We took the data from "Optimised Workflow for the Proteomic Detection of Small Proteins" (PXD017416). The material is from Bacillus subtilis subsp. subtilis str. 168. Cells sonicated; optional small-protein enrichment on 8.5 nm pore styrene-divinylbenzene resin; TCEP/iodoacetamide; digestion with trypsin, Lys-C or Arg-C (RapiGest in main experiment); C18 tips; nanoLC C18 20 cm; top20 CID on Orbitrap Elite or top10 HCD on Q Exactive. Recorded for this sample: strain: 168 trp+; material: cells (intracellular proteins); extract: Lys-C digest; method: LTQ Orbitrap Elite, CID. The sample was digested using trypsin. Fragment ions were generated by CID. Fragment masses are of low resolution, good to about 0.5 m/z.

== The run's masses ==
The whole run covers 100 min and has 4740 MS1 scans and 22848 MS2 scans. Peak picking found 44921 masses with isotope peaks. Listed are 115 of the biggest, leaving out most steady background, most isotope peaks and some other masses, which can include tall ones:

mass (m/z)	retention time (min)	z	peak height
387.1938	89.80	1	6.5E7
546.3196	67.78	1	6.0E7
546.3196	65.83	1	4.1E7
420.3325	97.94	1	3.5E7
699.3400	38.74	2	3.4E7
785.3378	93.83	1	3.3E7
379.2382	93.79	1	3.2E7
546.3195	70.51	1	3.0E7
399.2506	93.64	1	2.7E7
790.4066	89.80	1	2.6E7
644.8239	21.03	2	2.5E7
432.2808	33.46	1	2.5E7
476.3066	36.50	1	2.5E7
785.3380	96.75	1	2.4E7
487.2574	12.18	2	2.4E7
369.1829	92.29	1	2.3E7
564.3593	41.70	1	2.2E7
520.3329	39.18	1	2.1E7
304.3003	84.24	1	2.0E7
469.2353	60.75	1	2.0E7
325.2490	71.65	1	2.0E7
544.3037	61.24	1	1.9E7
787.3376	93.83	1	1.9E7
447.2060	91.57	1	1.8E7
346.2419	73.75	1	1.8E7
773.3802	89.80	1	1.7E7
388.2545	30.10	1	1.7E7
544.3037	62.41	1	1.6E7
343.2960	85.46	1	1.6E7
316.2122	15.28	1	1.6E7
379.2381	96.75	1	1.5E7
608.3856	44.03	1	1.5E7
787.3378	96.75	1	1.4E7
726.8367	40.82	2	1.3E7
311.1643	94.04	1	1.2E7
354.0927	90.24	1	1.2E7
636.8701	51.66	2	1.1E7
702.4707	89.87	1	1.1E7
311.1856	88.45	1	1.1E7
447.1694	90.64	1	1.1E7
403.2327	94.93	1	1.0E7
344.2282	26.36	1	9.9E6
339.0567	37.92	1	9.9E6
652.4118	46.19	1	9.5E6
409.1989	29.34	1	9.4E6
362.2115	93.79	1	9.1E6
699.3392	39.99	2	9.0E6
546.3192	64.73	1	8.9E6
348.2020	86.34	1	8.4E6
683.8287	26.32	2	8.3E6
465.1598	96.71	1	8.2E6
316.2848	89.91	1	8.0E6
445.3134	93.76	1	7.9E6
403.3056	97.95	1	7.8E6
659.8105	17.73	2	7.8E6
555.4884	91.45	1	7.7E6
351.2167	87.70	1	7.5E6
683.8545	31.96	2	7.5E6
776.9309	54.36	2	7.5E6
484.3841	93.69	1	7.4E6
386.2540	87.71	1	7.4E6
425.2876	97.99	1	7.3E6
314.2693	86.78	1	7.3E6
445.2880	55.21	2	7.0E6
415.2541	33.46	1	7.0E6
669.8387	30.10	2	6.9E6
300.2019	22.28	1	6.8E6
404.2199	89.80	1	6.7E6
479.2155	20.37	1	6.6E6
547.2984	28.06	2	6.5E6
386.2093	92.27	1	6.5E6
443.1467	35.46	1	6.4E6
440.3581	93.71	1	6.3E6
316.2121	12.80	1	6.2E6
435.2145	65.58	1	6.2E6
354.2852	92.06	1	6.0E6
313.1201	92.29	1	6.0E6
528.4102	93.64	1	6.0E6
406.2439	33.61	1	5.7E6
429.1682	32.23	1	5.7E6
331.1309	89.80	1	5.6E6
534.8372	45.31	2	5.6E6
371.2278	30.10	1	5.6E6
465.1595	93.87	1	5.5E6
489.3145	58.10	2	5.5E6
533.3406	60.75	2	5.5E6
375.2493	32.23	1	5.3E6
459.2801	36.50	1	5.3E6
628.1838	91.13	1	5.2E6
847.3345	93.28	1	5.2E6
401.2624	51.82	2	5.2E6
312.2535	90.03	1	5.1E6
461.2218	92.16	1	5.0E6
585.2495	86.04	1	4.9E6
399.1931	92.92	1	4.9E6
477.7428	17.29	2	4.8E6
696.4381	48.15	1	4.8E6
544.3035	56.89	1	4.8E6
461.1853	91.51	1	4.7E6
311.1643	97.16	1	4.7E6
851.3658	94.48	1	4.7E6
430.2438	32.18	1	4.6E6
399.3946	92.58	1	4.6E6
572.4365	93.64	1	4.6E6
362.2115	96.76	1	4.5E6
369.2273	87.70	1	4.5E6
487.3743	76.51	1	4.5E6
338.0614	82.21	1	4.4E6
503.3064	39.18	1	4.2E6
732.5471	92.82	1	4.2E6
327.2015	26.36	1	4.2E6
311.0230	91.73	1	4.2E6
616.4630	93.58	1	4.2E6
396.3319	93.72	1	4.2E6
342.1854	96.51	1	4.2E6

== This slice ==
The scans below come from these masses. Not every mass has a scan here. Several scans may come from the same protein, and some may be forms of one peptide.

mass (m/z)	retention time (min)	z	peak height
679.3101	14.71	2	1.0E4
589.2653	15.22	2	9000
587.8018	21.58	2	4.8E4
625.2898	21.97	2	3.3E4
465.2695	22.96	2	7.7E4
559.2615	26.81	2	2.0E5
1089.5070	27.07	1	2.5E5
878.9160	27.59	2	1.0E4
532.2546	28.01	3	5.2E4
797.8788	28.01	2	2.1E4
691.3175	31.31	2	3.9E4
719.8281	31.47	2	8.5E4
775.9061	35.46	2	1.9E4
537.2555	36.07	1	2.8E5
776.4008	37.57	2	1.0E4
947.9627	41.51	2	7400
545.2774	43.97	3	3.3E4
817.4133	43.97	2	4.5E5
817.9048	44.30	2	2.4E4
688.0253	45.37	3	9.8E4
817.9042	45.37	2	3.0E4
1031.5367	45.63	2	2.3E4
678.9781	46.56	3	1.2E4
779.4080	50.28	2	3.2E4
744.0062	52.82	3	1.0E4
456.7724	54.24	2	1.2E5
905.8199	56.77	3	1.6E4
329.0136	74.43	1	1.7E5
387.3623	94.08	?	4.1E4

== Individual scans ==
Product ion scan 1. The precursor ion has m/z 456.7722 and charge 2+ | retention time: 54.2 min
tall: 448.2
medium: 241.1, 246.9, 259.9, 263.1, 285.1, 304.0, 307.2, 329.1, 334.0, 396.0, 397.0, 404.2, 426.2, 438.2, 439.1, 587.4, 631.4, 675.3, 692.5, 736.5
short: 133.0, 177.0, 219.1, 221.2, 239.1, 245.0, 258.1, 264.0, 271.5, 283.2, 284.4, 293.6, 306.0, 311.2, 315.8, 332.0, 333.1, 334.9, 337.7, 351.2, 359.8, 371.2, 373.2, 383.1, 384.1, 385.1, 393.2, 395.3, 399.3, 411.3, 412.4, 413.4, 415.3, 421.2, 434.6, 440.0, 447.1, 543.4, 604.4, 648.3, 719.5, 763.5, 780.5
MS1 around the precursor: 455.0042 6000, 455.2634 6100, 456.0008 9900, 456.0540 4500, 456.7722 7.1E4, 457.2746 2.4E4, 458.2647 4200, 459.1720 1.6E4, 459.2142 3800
Proposed sequence: none found

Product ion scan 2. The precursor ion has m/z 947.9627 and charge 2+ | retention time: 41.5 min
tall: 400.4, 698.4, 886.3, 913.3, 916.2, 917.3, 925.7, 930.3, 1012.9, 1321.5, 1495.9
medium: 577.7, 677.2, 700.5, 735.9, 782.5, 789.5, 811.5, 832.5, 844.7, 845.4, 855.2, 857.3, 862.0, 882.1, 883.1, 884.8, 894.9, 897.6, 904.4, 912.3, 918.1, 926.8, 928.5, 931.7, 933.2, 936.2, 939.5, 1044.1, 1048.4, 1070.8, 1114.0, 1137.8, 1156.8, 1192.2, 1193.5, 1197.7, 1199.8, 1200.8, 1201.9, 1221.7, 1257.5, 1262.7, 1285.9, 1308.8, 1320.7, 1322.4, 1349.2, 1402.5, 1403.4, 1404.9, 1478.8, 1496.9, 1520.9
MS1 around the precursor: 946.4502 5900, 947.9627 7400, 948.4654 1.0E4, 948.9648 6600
Proposed sequence: VM[Oxidation]EDGFSTSGGLGAGLPGVK (confidence 0.90)
Protein: Serine/threonine-protein kinase RsbT (rsbT, P42411)
Peak assignments: {"y4": 400.4, "b7": 782.5, "y11": 925.7, "y11 M+1": 926.8, "y12": 1012.9, "b12": 1197.7, "y14": 1200.8, "y16": 1404.9, "b16": 1495.9, "b16 M+1": 1496.9}

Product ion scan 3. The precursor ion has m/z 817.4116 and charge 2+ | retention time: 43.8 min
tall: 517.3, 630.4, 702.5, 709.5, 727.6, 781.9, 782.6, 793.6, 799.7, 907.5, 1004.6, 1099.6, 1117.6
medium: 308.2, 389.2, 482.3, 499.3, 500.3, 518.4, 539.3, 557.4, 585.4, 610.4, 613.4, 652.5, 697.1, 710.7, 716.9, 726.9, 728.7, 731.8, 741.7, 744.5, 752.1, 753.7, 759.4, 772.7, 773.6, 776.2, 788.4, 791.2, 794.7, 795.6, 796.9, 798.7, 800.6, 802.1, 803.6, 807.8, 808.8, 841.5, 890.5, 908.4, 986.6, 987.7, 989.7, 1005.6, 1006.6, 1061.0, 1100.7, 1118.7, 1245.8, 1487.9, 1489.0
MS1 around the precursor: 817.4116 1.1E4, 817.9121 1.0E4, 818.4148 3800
Proposed sequence: IATVGDAVNYIQNQQ (confidence 0.99)
Protein: Acyl carrier protein (acpA, P80643)
Peak assignments: {"y3": 389.2, "y4-H2O": 499.3, "y4": 517.3, "y4 M+1": 518.4, "b6-H2O": 539.3, "b6": 557.4, "b7-H2O": 610.4, "y5-NH3": 613.4, "y5": 630.4, "b8-H2O": 709.5, "b8": 727.6, "b8 M+1": 728.7, "y6": 793.6, "y6 M+1": 794.7, "b9": 841.5, "y7-NH3": 890.5, "y7": 907.5, "y7 M+1": 908.4, "b10-H2O": 986.6, "b10-H2O M+1": 987.7, "b10": 1004.6, "b10 M+1": 1005.6, "b11-H2O": 1099.6, "b11": 1117.6, "b11 M+1": 1118.7, "b12": 1245.8, "b14": 1487.9, "b14 M+1": 1489.0}

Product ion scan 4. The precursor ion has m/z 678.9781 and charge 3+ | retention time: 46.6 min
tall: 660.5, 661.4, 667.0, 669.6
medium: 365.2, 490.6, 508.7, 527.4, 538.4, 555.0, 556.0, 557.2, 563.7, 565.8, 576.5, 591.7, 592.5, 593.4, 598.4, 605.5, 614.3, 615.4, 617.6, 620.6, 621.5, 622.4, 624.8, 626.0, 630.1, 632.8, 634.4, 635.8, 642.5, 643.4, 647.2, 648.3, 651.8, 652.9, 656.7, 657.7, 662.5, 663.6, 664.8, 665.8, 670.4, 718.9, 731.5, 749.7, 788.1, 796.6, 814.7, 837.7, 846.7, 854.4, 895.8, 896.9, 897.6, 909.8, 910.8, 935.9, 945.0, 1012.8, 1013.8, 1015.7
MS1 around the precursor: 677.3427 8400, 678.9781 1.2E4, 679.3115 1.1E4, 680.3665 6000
Proposed sequence: unassigned

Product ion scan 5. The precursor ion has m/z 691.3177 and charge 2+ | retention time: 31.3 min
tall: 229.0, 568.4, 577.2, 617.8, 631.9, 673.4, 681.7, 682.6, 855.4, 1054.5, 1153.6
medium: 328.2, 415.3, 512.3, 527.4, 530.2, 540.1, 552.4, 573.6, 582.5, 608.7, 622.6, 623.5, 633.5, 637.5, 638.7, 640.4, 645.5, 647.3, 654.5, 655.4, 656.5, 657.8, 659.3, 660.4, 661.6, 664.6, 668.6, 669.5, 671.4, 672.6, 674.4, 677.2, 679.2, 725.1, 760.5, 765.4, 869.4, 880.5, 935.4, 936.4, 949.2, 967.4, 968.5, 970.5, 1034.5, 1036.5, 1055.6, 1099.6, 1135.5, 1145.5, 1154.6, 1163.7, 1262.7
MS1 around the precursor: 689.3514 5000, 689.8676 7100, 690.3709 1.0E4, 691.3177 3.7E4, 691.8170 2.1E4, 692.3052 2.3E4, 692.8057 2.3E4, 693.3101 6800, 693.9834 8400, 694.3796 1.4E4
Proposed sequence: VEVSSDTHPFYT (confidence 0.99)
Protein: Large ribosomal subunit protein bL31B (rpmE2, O34967)
Peak assignments: {"b2": 229.0, "b3": 328.2, "b4": 415.3, "y4": 527.4, "y10-H2O 2+": 568.4, "y10 2+": 577.2, "b11 2+": 631.9, "parent-H2O 2+": 682.6, "y6": 765.4, "b8": 855.4, "y7": 880.5, "y8": 967.4, "y8 M+1": 968.5, "y9": 1054.5, "y9 M+1": 1055.6, "b10": 1099.6, "y10-H2O": 1135.5, "y10": 1153.6, "y10 M+1": 1154.6, "b11": 1262.7}

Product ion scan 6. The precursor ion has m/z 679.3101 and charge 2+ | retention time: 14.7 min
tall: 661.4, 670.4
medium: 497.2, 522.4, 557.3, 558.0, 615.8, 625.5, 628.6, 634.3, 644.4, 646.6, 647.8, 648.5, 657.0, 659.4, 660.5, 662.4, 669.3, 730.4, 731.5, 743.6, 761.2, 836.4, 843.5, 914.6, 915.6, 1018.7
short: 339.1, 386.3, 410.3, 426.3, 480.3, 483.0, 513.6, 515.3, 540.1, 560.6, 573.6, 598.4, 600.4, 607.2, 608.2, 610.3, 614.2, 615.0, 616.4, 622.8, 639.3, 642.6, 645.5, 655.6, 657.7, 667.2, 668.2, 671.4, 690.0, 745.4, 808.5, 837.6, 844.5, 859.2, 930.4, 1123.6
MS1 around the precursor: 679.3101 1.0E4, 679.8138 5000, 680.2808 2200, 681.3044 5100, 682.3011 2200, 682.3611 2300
Proposed sequence: EDAQAIAHGC[Carbamidomethyl]TGK (confidence 0.99)
Protein: Argininosuccinate synthase (argG, O34347)
Peak assignments: {"b4-H2O": 426.3, "b5-H2O": 497.2, "b5": 515.3, "y5": 522.4, "y11 2+": 557.3, "b6-H2O": 610.3, "y6": 659.4, "parent-H2O 2+": 670.4, "y7": 730.4, "y7 M+1": 731.5, "b8": 836.4, "b8 M+1": 837.6, "y8": 843.5, "y8 M+1": 844.5, "y9": 914.6}

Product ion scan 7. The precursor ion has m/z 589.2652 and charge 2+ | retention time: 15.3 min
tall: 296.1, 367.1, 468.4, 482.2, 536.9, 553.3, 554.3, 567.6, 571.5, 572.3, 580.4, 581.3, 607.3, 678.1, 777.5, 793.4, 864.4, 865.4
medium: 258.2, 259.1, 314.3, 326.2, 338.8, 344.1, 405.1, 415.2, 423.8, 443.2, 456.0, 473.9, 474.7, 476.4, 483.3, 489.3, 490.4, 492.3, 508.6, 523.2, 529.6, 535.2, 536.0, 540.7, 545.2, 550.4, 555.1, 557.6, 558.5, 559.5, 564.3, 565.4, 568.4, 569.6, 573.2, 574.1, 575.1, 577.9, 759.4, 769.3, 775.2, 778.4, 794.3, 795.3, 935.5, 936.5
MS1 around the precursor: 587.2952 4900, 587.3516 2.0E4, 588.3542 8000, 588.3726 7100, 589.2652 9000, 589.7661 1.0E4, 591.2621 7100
Proposed sequence: ELAADADSEEK (confidence 0.99)
Protein: Glutamyl-tRNA reductase (hemA, P16618)
Peak assignments: {"y2-H2O": 258.2, "b3-H2O": 296.1, "b3": 314.3, "y3": 405.1, "y9 2+": 468.4, "y4": 492.3, "b6-H2O": 553.3, "b6": 571.5, "parent-H2O 2+": 580.4, "y5": 607.3, "y6": 678.1, "y7": 793.4, "y7 M+1": 794.3, "y8": 864.4, "y9": 935.5, "y9 M+1": 936.5}

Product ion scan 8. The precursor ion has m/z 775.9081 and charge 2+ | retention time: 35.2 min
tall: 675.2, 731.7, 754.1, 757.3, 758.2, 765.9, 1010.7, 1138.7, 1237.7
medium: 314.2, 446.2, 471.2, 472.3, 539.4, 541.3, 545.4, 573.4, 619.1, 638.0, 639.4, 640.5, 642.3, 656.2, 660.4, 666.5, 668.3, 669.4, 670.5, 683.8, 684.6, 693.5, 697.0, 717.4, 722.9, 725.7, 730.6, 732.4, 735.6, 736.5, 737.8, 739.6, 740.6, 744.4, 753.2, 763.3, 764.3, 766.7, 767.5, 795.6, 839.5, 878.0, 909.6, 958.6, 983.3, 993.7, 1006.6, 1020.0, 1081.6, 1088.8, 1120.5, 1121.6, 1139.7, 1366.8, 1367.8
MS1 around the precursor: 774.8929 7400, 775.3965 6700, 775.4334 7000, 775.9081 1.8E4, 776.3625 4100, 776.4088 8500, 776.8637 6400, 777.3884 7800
Proposed sequence: ALEVGATNSYVIDAK (confidence 0.99)
Protein: Argininosuccinate synthase (argG, O34347)
Peak assignments: {"b3": 314.2, "b6 or y10 2+": 541.3, "y5": 545.4, "y13-H2O 2+": 675.2, "y14-H2O 2+": 731.7, "y14 2+": 740.6, "y7": 795.6, "y8": 909.6, "b10": 1006.6, "y9": 1010.7, "y10": 1081.6, "y11-NH3": 1121.6, "y11": 1138.7, "y11 M+1": 1139.7, "y12": 1237.7, "y13": 1366.8, "y13 M+1": 1367.8}

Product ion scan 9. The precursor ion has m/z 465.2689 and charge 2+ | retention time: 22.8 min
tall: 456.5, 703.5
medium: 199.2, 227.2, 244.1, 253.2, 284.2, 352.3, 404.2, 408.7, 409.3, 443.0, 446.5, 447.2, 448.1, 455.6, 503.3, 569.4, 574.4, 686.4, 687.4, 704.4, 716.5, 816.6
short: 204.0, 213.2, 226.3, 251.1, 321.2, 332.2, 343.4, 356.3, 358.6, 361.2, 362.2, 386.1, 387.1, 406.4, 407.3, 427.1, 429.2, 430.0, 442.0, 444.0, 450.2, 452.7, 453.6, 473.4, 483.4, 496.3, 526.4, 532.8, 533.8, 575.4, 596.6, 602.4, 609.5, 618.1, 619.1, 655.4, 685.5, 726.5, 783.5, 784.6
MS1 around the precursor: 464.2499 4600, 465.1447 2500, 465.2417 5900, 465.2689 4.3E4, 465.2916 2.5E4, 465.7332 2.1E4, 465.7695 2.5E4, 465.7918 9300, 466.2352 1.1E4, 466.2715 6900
Proposed sequence: ILEAVEQK (confidence 0.99)
Protein: Cytidylate kinase (cmk, P38493)
Peak assignments: {"a2": 199.2, "b2": 227.2, "b3": 356.3, "y3": 404.2, "y7 2+": 408.7, "b4-H2O": 409.3, "parent-H2O 2+": 456.5, "y4": 503.3, "b5": 526.4, "y5": 574.4, "y5 M+1": 575.4, "b6": 655.4, "y6-H2O": 685.5, "y6-NH3": 686.4, "y6": 703.5, "y6 M+1": 704.4, "b7": 783.5, "y7": 816.6}

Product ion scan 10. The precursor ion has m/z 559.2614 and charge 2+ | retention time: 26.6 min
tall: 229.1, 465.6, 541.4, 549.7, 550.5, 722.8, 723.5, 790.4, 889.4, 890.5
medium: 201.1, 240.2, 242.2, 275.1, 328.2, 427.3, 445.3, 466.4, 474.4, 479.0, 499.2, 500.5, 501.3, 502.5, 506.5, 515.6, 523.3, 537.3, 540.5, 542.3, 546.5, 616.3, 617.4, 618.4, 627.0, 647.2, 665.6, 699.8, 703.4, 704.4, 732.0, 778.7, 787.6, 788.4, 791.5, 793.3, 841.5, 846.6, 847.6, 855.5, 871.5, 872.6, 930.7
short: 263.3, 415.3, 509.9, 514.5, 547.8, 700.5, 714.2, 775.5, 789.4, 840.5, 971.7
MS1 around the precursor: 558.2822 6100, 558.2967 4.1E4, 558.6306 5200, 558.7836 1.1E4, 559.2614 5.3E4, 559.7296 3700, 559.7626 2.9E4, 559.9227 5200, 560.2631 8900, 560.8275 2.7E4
Against scan 5, the neutral mass is about 264.11 Da lighter. Shared peaks include that scan's b2, b3, b4 and b8. Shifted by that mass: that scan's y4 to 263.3 (y2 here), y6 to 501.3 (y4 here), y7 to 616.3 (y5 here), y8 to 703.4 (y6 here), y9 to 790.4 (y7 here).
Proposed sequence: VEVSSDTHPF (confidence 0.99)
Protein: Large ribosomal subunit protein bL31B (rpmE2, O34967)
Peak assignments: {"a2": 201.1, "b2": 229.1, "y2": 263.3, "b3": 328.2, "b4": 415.3, "y8 2+": 445.3, "y4": 501.3, "y9 2+": 509.9, "parent-H2O 2+": 550.5, "y5": 616.3, "b6": 617.4, "b7-H2O": 700.5, "y6": 703.4, "y6 M+1": 704.4, "y7": 790.4, "y7 M+1": 791.5, "b8": 855.5, "y8-H2O": 871.5, "y8": 889.4, "y8 M+1": 890.5}

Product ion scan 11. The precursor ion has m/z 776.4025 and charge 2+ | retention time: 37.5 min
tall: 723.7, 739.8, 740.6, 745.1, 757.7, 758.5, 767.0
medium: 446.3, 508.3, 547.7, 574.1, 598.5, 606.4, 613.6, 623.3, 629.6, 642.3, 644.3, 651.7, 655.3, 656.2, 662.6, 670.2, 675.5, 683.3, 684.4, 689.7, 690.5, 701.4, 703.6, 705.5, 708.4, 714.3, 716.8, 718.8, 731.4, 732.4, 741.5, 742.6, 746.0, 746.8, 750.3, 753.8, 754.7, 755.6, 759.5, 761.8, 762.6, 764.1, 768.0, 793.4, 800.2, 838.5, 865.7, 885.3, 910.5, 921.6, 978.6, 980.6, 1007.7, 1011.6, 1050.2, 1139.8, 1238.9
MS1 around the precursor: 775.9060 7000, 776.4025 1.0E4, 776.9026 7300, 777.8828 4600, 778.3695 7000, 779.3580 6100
Proposed sequence: ALEVGATN[Deamidated]SYVIDAK (confidence 0.98)
Protein: Argininosuccinate synthase (argG, O34347)
Peak assignments: {"y4": 446.3, "b7": 642.3, "y6-H2O": 690.5, "y6": 708.4, "b8-NH3 or y14 2+": 740.6, "b8": 757.7, "parent-H2O 2+": 767.0, "y8": 910.5, "b10": 1007.7, "y9": 1011.6, "y11": 1139.8, "y12": 1238.9}

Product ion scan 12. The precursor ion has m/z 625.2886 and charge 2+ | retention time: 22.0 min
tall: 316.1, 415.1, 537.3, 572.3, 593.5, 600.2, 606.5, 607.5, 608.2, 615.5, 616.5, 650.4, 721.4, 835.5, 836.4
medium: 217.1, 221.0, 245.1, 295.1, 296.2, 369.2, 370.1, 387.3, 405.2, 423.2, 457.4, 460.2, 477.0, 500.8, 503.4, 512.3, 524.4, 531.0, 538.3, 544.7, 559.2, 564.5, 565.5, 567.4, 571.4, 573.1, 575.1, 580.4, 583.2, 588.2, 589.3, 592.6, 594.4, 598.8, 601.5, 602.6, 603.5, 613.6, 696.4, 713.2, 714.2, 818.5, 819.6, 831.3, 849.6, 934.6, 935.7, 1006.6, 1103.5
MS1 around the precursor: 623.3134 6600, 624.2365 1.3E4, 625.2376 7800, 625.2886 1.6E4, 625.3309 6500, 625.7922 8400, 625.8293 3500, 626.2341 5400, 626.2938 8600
Proposed sequence: DEAVNALNEM[Oxidation]K (confidence 0.99)
Protein: Aldo-keto reductase IolS (iolS, P46336)
Peak assignments: {"a2": 217.1, "b2": 245.1, "b3": 316.1, "a4": 387.3, "y3-H2O": 405.2, "b4": 415.1, "y3": 423.2, "y9 2+": 503.4, "b5-NH3": 512.3, "y4": 537.3, "y4 M+1": 538.3, "b6-NH3": 583.2, "b6": 600.2, "parent-H2O 2+": 616.5, "y5": 650.4, "b7-NH3": 696.4, "b7": 713.2, "b7 M+1": 714.2, "y6": 721.4, "y7": 835.5, "y7 M+1": 836.4, "y8": 934.6, "y8 M+1": 935.7, "b10": 1103.5}

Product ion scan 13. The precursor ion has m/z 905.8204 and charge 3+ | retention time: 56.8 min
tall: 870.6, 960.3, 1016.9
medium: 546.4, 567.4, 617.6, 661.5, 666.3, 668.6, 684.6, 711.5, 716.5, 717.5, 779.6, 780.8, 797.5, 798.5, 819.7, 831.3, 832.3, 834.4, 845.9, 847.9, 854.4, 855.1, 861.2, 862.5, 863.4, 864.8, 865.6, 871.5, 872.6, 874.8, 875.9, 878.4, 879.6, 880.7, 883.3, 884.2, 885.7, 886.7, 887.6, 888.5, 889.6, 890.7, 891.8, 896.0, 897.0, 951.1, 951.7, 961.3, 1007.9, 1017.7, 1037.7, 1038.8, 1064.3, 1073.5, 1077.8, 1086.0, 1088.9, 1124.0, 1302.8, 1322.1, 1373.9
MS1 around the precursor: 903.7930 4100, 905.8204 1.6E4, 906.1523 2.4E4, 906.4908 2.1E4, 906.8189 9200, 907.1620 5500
Proposed sequence: AIADVTIIPIGTETPSVSAYVAD[Carbamidomethyl]VQK (confidence 0.35)
Protein: UPF0045 protein YqgV (yqgV, P54499), if the peptide is right
Peak assignments: {"y4": 546.4, "b7": 684.6, "y13 2+": 711.5, "y6": 716.5, "y6 M+1": 717.5, "b8-H2O": 779.6, "b8": 797.5, "b8 M+1": 798.5, "y16 2+": 855.1, "b18-H2O 2+": 874.8, "y7": 879.6, "y7 M+1": 880.7, "y18-H2O 2+": 951.1, "y18 2+": 960.3, "b10 or y19-H2O 2+": 1007.9, "y19 2+": 1016.9, "y9": 1037.7, "y9 M+1": 1038.8, "y20-H2O 2+": 1064.3, "b22 2+": 1086.0, "y21 2+": 1124.0, "y12-H2O": 1302.8}

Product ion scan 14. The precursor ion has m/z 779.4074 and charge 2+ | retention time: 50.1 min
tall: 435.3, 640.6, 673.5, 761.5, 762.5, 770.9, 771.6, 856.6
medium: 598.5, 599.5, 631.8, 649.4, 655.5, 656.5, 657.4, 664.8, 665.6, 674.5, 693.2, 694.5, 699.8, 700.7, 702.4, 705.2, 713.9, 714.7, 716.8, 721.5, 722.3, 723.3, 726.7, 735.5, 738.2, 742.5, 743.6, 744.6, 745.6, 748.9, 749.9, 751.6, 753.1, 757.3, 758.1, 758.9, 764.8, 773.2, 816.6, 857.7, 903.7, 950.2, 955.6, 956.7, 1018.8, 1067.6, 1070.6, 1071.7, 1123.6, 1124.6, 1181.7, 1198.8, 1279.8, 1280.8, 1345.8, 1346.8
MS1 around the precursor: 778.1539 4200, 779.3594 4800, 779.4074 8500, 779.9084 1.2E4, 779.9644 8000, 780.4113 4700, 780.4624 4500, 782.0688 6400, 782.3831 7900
Proposed sequence: VIFQDVNSGYRFL (confidence 0.99)
Protein: Large ribosomal subunit protein bL31B (rpmE2, O34967)
Peak assignments: {"y3": 435.3, "y4": 598.5, "b11 2+": 640.6, "y5": 655.5, "y5 M+1": 656.5, "y11 2+": 673.5, "b6": 702.4, "y6": 742.5, "y6 M+1": 743.6, "parent-H2O 2+": 770.9, "b7": 816.6, "y7": 856.6, "y7 M+1": 857.7, "y8": 955.6, "y8 M+1": 956.7, "y9": 1070.6, "y9 M+1": 1071.7, "b10": 1123.6, "b10 M+1": 1124.6, "y10-NH3": 1181.7, "y10": 1198.8, "b11": 1279.8, "b11 M+1": 1280.8, "y11": 1345.8}

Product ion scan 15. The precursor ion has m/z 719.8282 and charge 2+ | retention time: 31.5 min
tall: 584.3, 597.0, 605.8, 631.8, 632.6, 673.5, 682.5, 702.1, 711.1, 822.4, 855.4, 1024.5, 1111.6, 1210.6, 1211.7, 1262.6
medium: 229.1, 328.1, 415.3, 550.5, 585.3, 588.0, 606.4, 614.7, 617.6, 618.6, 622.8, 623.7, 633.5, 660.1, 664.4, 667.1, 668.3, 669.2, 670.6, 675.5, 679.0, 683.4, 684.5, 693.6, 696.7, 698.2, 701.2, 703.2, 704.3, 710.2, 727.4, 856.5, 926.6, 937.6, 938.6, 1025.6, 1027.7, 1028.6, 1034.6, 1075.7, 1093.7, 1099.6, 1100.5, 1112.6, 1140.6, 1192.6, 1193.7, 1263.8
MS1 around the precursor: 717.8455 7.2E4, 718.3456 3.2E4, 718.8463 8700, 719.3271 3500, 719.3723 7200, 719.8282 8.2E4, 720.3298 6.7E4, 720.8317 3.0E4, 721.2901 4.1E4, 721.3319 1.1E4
Compared with scan 5, the neutral mass is about 57.02 Da heavier. Recurring here: that scan's b2, b3, b4, b8, b10, b11 and b11 2+. Moved by the same mass: scan 5's y4 to 584.3 (y5 here), y6 to 822.4 (y7 here), y7 to 937.6 (y8 here), y8 to 1024.5 (y9 here), y9 to 1111.6 (y10 here).
Proposed sequence: VEVSSDTHPFYTG (confidence 0.99)
Protein: Large ribosomal subunit protein bL31B (rpmE2, O34967)
Peak assignments: {"b2": 229.1, "b3": 328.1, "b4": 415.3, "b10 2+": 550.5, "y5": 584.3, "y5 M+1": 585.3, "y11 2+": 605.8, "b11 2+": 631.8, "y12 2+": 670.6, "b12 2+": 682.5, "parent-H2O 2+": 711.1, "y7": 822.4, "b8": 855.4, "b8 M+1": 856.5, "y8": 937.6, "y8 M+1": 938.6, "y9": 1024.5, "y9 M+1": 1025.6, "b10": 1099.6, "b10 M+1": 1100.5, "y10": 1111.6, "y10 M+1": 1112.6, "y11-H2O": 1192.6, "y11-H2O M+1": 1193.7, "y11": 1210.6, "y11 M+1": 1211.7, "b11": 1262.6, "b11 M+1": 1263.8}

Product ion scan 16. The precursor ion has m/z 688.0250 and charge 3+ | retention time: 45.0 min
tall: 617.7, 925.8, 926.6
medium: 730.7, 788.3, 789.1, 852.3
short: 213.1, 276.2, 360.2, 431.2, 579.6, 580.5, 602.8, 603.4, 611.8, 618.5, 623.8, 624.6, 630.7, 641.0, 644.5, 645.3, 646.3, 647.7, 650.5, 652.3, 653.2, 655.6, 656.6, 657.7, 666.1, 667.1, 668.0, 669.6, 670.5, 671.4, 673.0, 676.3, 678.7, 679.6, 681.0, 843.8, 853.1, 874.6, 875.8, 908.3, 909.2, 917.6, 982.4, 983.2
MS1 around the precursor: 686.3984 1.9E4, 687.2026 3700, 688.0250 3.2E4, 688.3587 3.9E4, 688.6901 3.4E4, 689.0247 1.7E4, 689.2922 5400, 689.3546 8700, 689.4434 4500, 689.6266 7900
Proposed sequence: VIFQDVNSGYRFLSTSTK (confidence 0.99)
Protein: Large ribosomal subunit protein bL31B (rpmE2, O34967)
Peak assignments: {"b5": 603.4, "y16 3+": 617.7, "y11 2+": 623.8, "y12 2+": 681.0, "y13 2+": 730.7, "y14 2+": 788.3, "y15 2+": 852.3, "b16 2+": 908.3, "y16 2+": 925.8}

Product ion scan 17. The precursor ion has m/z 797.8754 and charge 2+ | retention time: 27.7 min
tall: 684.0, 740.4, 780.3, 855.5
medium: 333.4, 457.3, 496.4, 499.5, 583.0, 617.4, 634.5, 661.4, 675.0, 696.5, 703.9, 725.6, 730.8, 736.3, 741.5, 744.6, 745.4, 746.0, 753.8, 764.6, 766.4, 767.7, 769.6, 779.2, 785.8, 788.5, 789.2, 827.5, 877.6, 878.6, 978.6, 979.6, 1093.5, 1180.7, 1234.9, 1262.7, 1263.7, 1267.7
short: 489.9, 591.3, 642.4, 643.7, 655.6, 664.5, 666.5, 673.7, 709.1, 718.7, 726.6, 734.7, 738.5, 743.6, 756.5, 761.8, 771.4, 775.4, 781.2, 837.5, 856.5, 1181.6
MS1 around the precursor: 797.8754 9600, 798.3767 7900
Relative to scan 15, the neutral mass is about 156.09 Da heavier. Shared peaks include scan 15's b8 and b11. Shifted by that mass: that scan's y5 to 740.4 (y6 here), y7 to 978.6 (y8 here), y8 to 1093.5 (y9 here), y9 to 1180.7 (y10 here), y10 to 1267.7 (y11 here).
Proposed sequence: VEVSSDTHPFYTGR (confidence 0.99)
Protein: Large ribosomal subunit protein bL31B (rpmE2, O34967)
Peak assignments: {"y3": 333.4, "y8 2+": 489.9, "y4": 496.4, "b6": 617.4, "y11 2+": 634.5, "y12 2+": 684.0, "y6": 740.4, "y6 M+1": 741.5, "parent-H2O 2+": 789.2, "a8": 827.5, "b8-H2O": 837.5, "b8": 855.5, "b8 M+1": 856.5, "y7": 877.6, "y7 M+1": 878.6, "y8": 978.6, "y8 M+1": 979.6, "y9": 1093.5, "y10": 1180.7, "y10 M+1": 1181.6, "b11": 1262.7, "y11": 1267.7}

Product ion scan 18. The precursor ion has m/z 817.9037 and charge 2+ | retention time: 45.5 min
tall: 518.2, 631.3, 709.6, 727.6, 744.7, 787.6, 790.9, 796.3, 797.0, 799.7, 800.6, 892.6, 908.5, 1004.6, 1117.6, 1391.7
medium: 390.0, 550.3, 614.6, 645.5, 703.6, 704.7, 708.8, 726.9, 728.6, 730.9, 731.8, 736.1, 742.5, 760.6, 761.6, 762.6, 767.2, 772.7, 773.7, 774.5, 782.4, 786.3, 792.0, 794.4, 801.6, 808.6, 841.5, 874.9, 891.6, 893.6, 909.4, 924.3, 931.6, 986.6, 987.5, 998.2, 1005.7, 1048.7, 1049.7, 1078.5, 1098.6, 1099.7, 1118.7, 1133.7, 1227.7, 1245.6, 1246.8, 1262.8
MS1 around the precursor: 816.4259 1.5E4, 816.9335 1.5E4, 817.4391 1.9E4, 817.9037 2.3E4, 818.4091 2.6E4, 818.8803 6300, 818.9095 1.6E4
Against scan 3, this peptide measures about 0.98 Da heavier. Recurring here: that scan's b9, b10, b11 and b12.
Proposed sequence: IATVGDAVNYIQNQQ[Deamidated] (confidence 0.50); or IATVGDAVNYIQNQ[Deamidated]Q (confidence 0.20); or IATVGDAVNYIQN[Deamidated]QQ (confidence 0.15)
Protein: Acyl carrier protein (acpA, P80643)
Peak assignments (first sequence): {"y4": 518.2, "y5": 631.3, "y6": 794.4, "b9": 841.5, "y7": 908.5, "y7 M+1": 909.4, "b10-H2O": 986.6, "b10-NH3": 987.5, "b10": 1004.6, "b10 M+1": 1005.7, "y9": 1078.5, "b11": 1117.6, "b11 M+1": 1118.7, "b12-H2O": 1227.7, "b12": 1245.6}

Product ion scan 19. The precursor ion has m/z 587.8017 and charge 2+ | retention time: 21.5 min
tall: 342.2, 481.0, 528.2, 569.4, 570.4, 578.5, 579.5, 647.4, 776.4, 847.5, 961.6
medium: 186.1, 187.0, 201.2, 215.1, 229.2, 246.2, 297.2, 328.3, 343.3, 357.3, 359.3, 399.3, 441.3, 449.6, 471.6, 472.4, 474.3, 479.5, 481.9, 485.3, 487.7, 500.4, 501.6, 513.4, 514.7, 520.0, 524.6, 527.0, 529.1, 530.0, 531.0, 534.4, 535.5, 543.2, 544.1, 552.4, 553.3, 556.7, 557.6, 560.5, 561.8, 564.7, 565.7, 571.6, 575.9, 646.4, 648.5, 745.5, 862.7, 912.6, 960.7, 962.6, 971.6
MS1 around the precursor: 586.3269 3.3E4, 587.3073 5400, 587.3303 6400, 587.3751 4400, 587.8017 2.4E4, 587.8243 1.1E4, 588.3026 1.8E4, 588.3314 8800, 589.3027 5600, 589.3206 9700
Proposed sequence: DVIAESPTGTGK (confidence 0.99)
Protein: Probable ATP-dependent RNA helicase YfmL (yfmL, O34750)
Peak assignments: {"y2-H2O": 186.1, "a2 or y2-NH3": 187.0, "b2": 215.1, "b3": 328.3, "b4": 399.3, "y10 2+": 481.0, "a5": 500.4, "b5": 528.2, "y6": 560.5, "parent-H2O 2+": 578.5, "y7": 647.4, "y7 M+1": 648.5, "y8": 776.4, "y9": 847.5, "y10": 960.7, "b10": 971.6}

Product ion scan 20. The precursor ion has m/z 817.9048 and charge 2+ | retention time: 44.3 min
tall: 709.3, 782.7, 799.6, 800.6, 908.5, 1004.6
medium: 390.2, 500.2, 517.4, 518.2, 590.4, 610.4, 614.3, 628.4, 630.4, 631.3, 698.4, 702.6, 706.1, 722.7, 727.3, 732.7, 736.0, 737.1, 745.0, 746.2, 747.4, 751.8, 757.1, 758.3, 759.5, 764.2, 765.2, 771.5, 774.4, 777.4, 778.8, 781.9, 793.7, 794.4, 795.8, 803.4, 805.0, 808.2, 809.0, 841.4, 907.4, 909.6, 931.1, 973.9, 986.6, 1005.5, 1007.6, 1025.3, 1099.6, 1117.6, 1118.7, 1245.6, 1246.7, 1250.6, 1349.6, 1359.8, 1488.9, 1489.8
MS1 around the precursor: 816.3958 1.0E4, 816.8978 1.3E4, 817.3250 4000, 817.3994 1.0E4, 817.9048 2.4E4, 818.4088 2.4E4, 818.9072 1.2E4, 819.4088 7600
Against scan 3, the neutral mass is about 0.99 Da heavier. The peaks in common include scan 3's b8, b9, b10, b11 and b12.
Proposed sequence: IATVGDAVNYIQNQ[Deamidated]Q (confidence 0.80); or IATVGDAVNYIQN[Deamidated]QQ (confidence 0.15)
Protein: Acyl carrier protein (acpA, P80643)
Peak assignments (first sequence): {"y3": 390.2, "y4-H2O": 500.2, "y4": 518.2, "b7-H2O": 610.4, "y5-NH3": 614.3, "b7": 628.4, "y5": 631.3, "b8-H2O": 709.3, "b8": 727.3, "y6-NH3": 777.4, "y6": 794.4, "b9": 841.4, "y7": 908.5, "y7 M+1": 909.6, "b10-H2O": 986.6, "b10": 1004.6, "b10 M+1": 1005.5, "y8": 1007.6, "b11-H2O": 1099.6, "b11": 1117.6, "b11 M+1": 1118.7, "b12": 1245.6, "b12 M+1": 1246.7, "y11": 1250.6, "y12": 1349.6, "b13": 1359.8, "b14": 1488.9, "b14 M+1": 1489.8}

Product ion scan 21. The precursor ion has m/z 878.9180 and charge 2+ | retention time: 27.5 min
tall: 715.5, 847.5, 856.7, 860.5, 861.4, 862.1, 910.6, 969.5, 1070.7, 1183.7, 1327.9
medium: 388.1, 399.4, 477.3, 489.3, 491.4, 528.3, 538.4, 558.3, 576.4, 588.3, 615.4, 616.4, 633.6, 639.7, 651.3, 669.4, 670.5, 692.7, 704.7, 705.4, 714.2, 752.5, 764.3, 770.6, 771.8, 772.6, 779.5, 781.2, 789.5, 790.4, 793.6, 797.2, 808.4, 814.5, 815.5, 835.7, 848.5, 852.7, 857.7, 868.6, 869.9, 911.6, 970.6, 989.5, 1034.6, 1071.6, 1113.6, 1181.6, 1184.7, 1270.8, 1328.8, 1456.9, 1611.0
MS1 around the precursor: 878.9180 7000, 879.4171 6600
Proposed sequence: AAGTEGSLTTYEVSGADK (confidence 0.99)
Protein: Uncharacterized membrane protein YmfM (ymfM, O31771)
Peak assignments: {"y5": 477.3, "y6": 576.4, "b8-H2O": 669.4, "y7": 705.4, "b9-H2O or y15-H2O 2+": 770.6, "y15 2+": 779.5, "y8": 868.6, "y9": 969.5, "y9 M+1": 970.6, "b11-H2O": 1034.6, "y10": 1070.7, "y10 M+1": 1071.6, "b12": 1181.6, "y11": 1183.7, "y11 M+1": 1184.7, "y12": 1270.8, "y13": 1327.9, "y13 M+1": 1328.8, "y14": 1456.9, "b17": 1611.0}

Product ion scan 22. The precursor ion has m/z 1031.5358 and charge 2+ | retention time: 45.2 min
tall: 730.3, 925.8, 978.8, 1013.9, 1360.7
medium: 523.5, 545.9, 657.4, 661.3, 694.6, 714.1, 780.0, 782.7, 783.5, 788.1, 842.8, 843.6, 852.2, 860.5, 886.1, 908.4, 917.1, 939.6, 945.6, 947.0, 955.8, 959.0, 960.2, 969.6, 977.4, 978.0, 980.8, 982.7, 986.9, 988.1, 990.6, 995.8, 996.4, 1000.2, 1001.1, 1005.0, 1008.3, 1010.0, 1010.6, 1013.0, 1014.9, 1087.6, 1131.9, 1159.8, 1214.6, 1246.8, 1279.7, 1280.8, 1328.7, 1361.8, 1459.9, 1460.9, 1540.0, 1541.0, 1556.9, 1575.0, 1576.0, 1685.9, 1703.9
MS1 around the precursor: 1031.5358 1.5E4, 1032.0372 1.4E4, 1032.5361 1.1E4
Same neutral mass as scan 16, at another charge and at about the same time. Shared peaks include that scan's y13 2+, y14 2+, y15 2+ and y16 2+.
Proposed sequence: VIFQDVNSGYRFLSTSTK (confidence 0.99)
Protein: Large ribosomal subunit protein bL31B (rpmE2, O34967)
Peak assignments: {"y5": 523.5, "b12 2+": 714.1, "y13 2+": 730.3, "y14 2+": 788.1, "y15 2+": 852.2, "y16 2+": 925.8, "y8": 939.6, "y10": 1159.8, "y11": 1246.8, "b11": 1279.7, "b11 M+1": 1280.8, "y12": 1360.7, "y12 M+1": 1361.8, "y13": 1459.9, "y13 M+1": 1460.9, "b13": 1540.0, "b13 M+1": 1541.0, "y14-H2O": 1556.9, "y14": 1575.0, "y14 M+1": 1576.0, "y15-NH3": 1685.9}

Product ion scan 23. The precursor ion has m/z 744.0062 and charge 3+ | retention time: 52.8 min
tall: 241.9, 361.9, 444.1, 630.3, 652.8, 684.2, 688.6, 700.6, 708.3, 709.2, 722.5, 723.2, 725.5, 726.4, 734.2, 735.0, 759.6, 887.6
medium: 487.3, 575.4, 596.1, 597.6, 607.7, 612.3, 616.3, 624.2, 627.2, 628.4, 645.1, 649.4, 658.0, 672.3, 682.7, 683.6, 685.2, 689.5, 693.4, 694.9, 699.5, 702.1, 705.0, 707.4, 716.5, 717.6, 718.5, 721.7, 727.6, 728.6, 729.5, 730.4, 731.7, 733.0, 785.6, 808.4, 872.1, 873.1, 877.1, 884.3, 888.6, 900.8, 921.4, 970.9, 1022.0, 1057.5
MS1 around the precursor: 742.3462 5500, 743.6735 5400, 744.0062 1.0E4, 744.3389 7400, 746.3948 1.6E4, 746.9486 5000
Proposed sequence: ASKSLNSDIEKMLEEFC[Carbamidomethyl]ND (confidence 0.90)
Protein: site-specific DNA-methyltransferase (adenine-specific) (B4122_4575, A0AAP1E7K1)
Peak assignments: {"b5": 487.3, "b12 2+": 652.8, "y10 2+": 658.0, "y5": 684.2, "y5 M+1": 685.2, "b7": 688.6, "b7 M+1": 689.5, "b13-H2O 2+": 700.6, "y8": 1057.5}

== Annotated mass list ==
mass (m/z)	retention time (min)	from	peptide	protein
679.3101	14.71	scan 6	EDAQAIAHGC[Carbamidomethyl]TGK	argG
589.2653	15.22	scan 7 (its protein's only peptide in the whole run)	ELAADADSEEK	hemA (rests on one peptide)
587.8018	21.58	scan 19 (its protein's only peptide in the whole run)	DVIAESPTGTGK	yfmL (rests on one peptide)
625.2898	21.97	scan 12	DEAVNALNEM[Oxidation]K	iolS
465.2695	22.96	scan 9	ILEAVEQK	cmk
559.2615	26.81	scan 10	VEVSSDTHPF	rpmE2
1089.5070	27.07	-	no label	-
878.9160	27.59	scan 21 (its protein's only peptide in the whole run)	AAGTEGSLTTYEVSGADK	ymfM (rests on one peptide)
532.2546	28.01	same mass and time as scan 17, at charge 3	VEVSSDTHPFYTGR	rpmE2
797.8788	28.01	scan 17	VEVSSDTHPFYTGR	rpmE2
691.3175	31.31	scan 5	VEVSSDTHPFYT	rpmE2
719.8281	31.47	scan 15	VEVSSDTHPFYTG	rpmE2
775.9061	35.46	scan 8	ALEVGATNSYVIDAK	argG
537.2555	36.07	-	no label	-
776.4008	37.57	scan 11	ALEVGATN[Deamidated]SYVIDAK	argG
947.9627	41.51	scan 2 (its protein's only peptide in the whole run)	VM[Oxidation]EDGFSTSGGLGAGLPGVK	rsbT (rests on one peptide)
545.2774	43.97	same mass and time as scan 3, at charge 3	IATVGDAVNYIQNQQ	acpA
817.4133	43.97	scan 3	IATVGDAVNYIQNQQ	acpA
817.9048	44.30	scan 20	IATVGDAVNYIQNQ[Deamidated]Q (site uncertain)	acpA
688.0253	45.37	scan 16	VIFQDVNSGYRFLSTSTK	rpmE2
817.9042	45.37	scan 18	IATVGDAVNYIQNQQ[Deamidated] (site uncertain)	acpA
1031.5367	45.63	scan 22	VIFQDVNSGYRFLSTSTK	rpmE2
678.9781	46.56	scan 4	no label	-
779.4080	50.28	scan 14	VIFQDVNSGYRFL	rpmE2
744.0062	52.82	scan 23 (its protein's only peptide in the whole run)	ASKSLNSDIEKMLEEFC[Carbamidomethyl]ND	site-specific DNA-methyltransferase (adenine-specific) (A0AAP1E7K1) (rests on one peptide)
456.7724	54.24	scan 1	no label	-
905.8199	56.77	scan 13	AIADVTIIPIGTETPSVSAYVAD[Carbamidomethyl]VQK (only a guess)	yqgV, if the peptide is right
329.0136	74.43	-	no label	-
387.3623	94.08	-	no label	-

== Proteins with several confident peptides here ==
- Scans 5, 10, 14, 15, 16, 17 and 22: 6 peptides of Large ribosomal subunit protein bL31B (rpmE2, O34967). These scans cover residues 12-29 and 48-61 of its 82 residues.
- Scans 6, 8 and 11: 2 peptides of Argininosuccinate synthase (argG, O34347). These scans cover residues 51-65 and 109-121 of its 403 residues.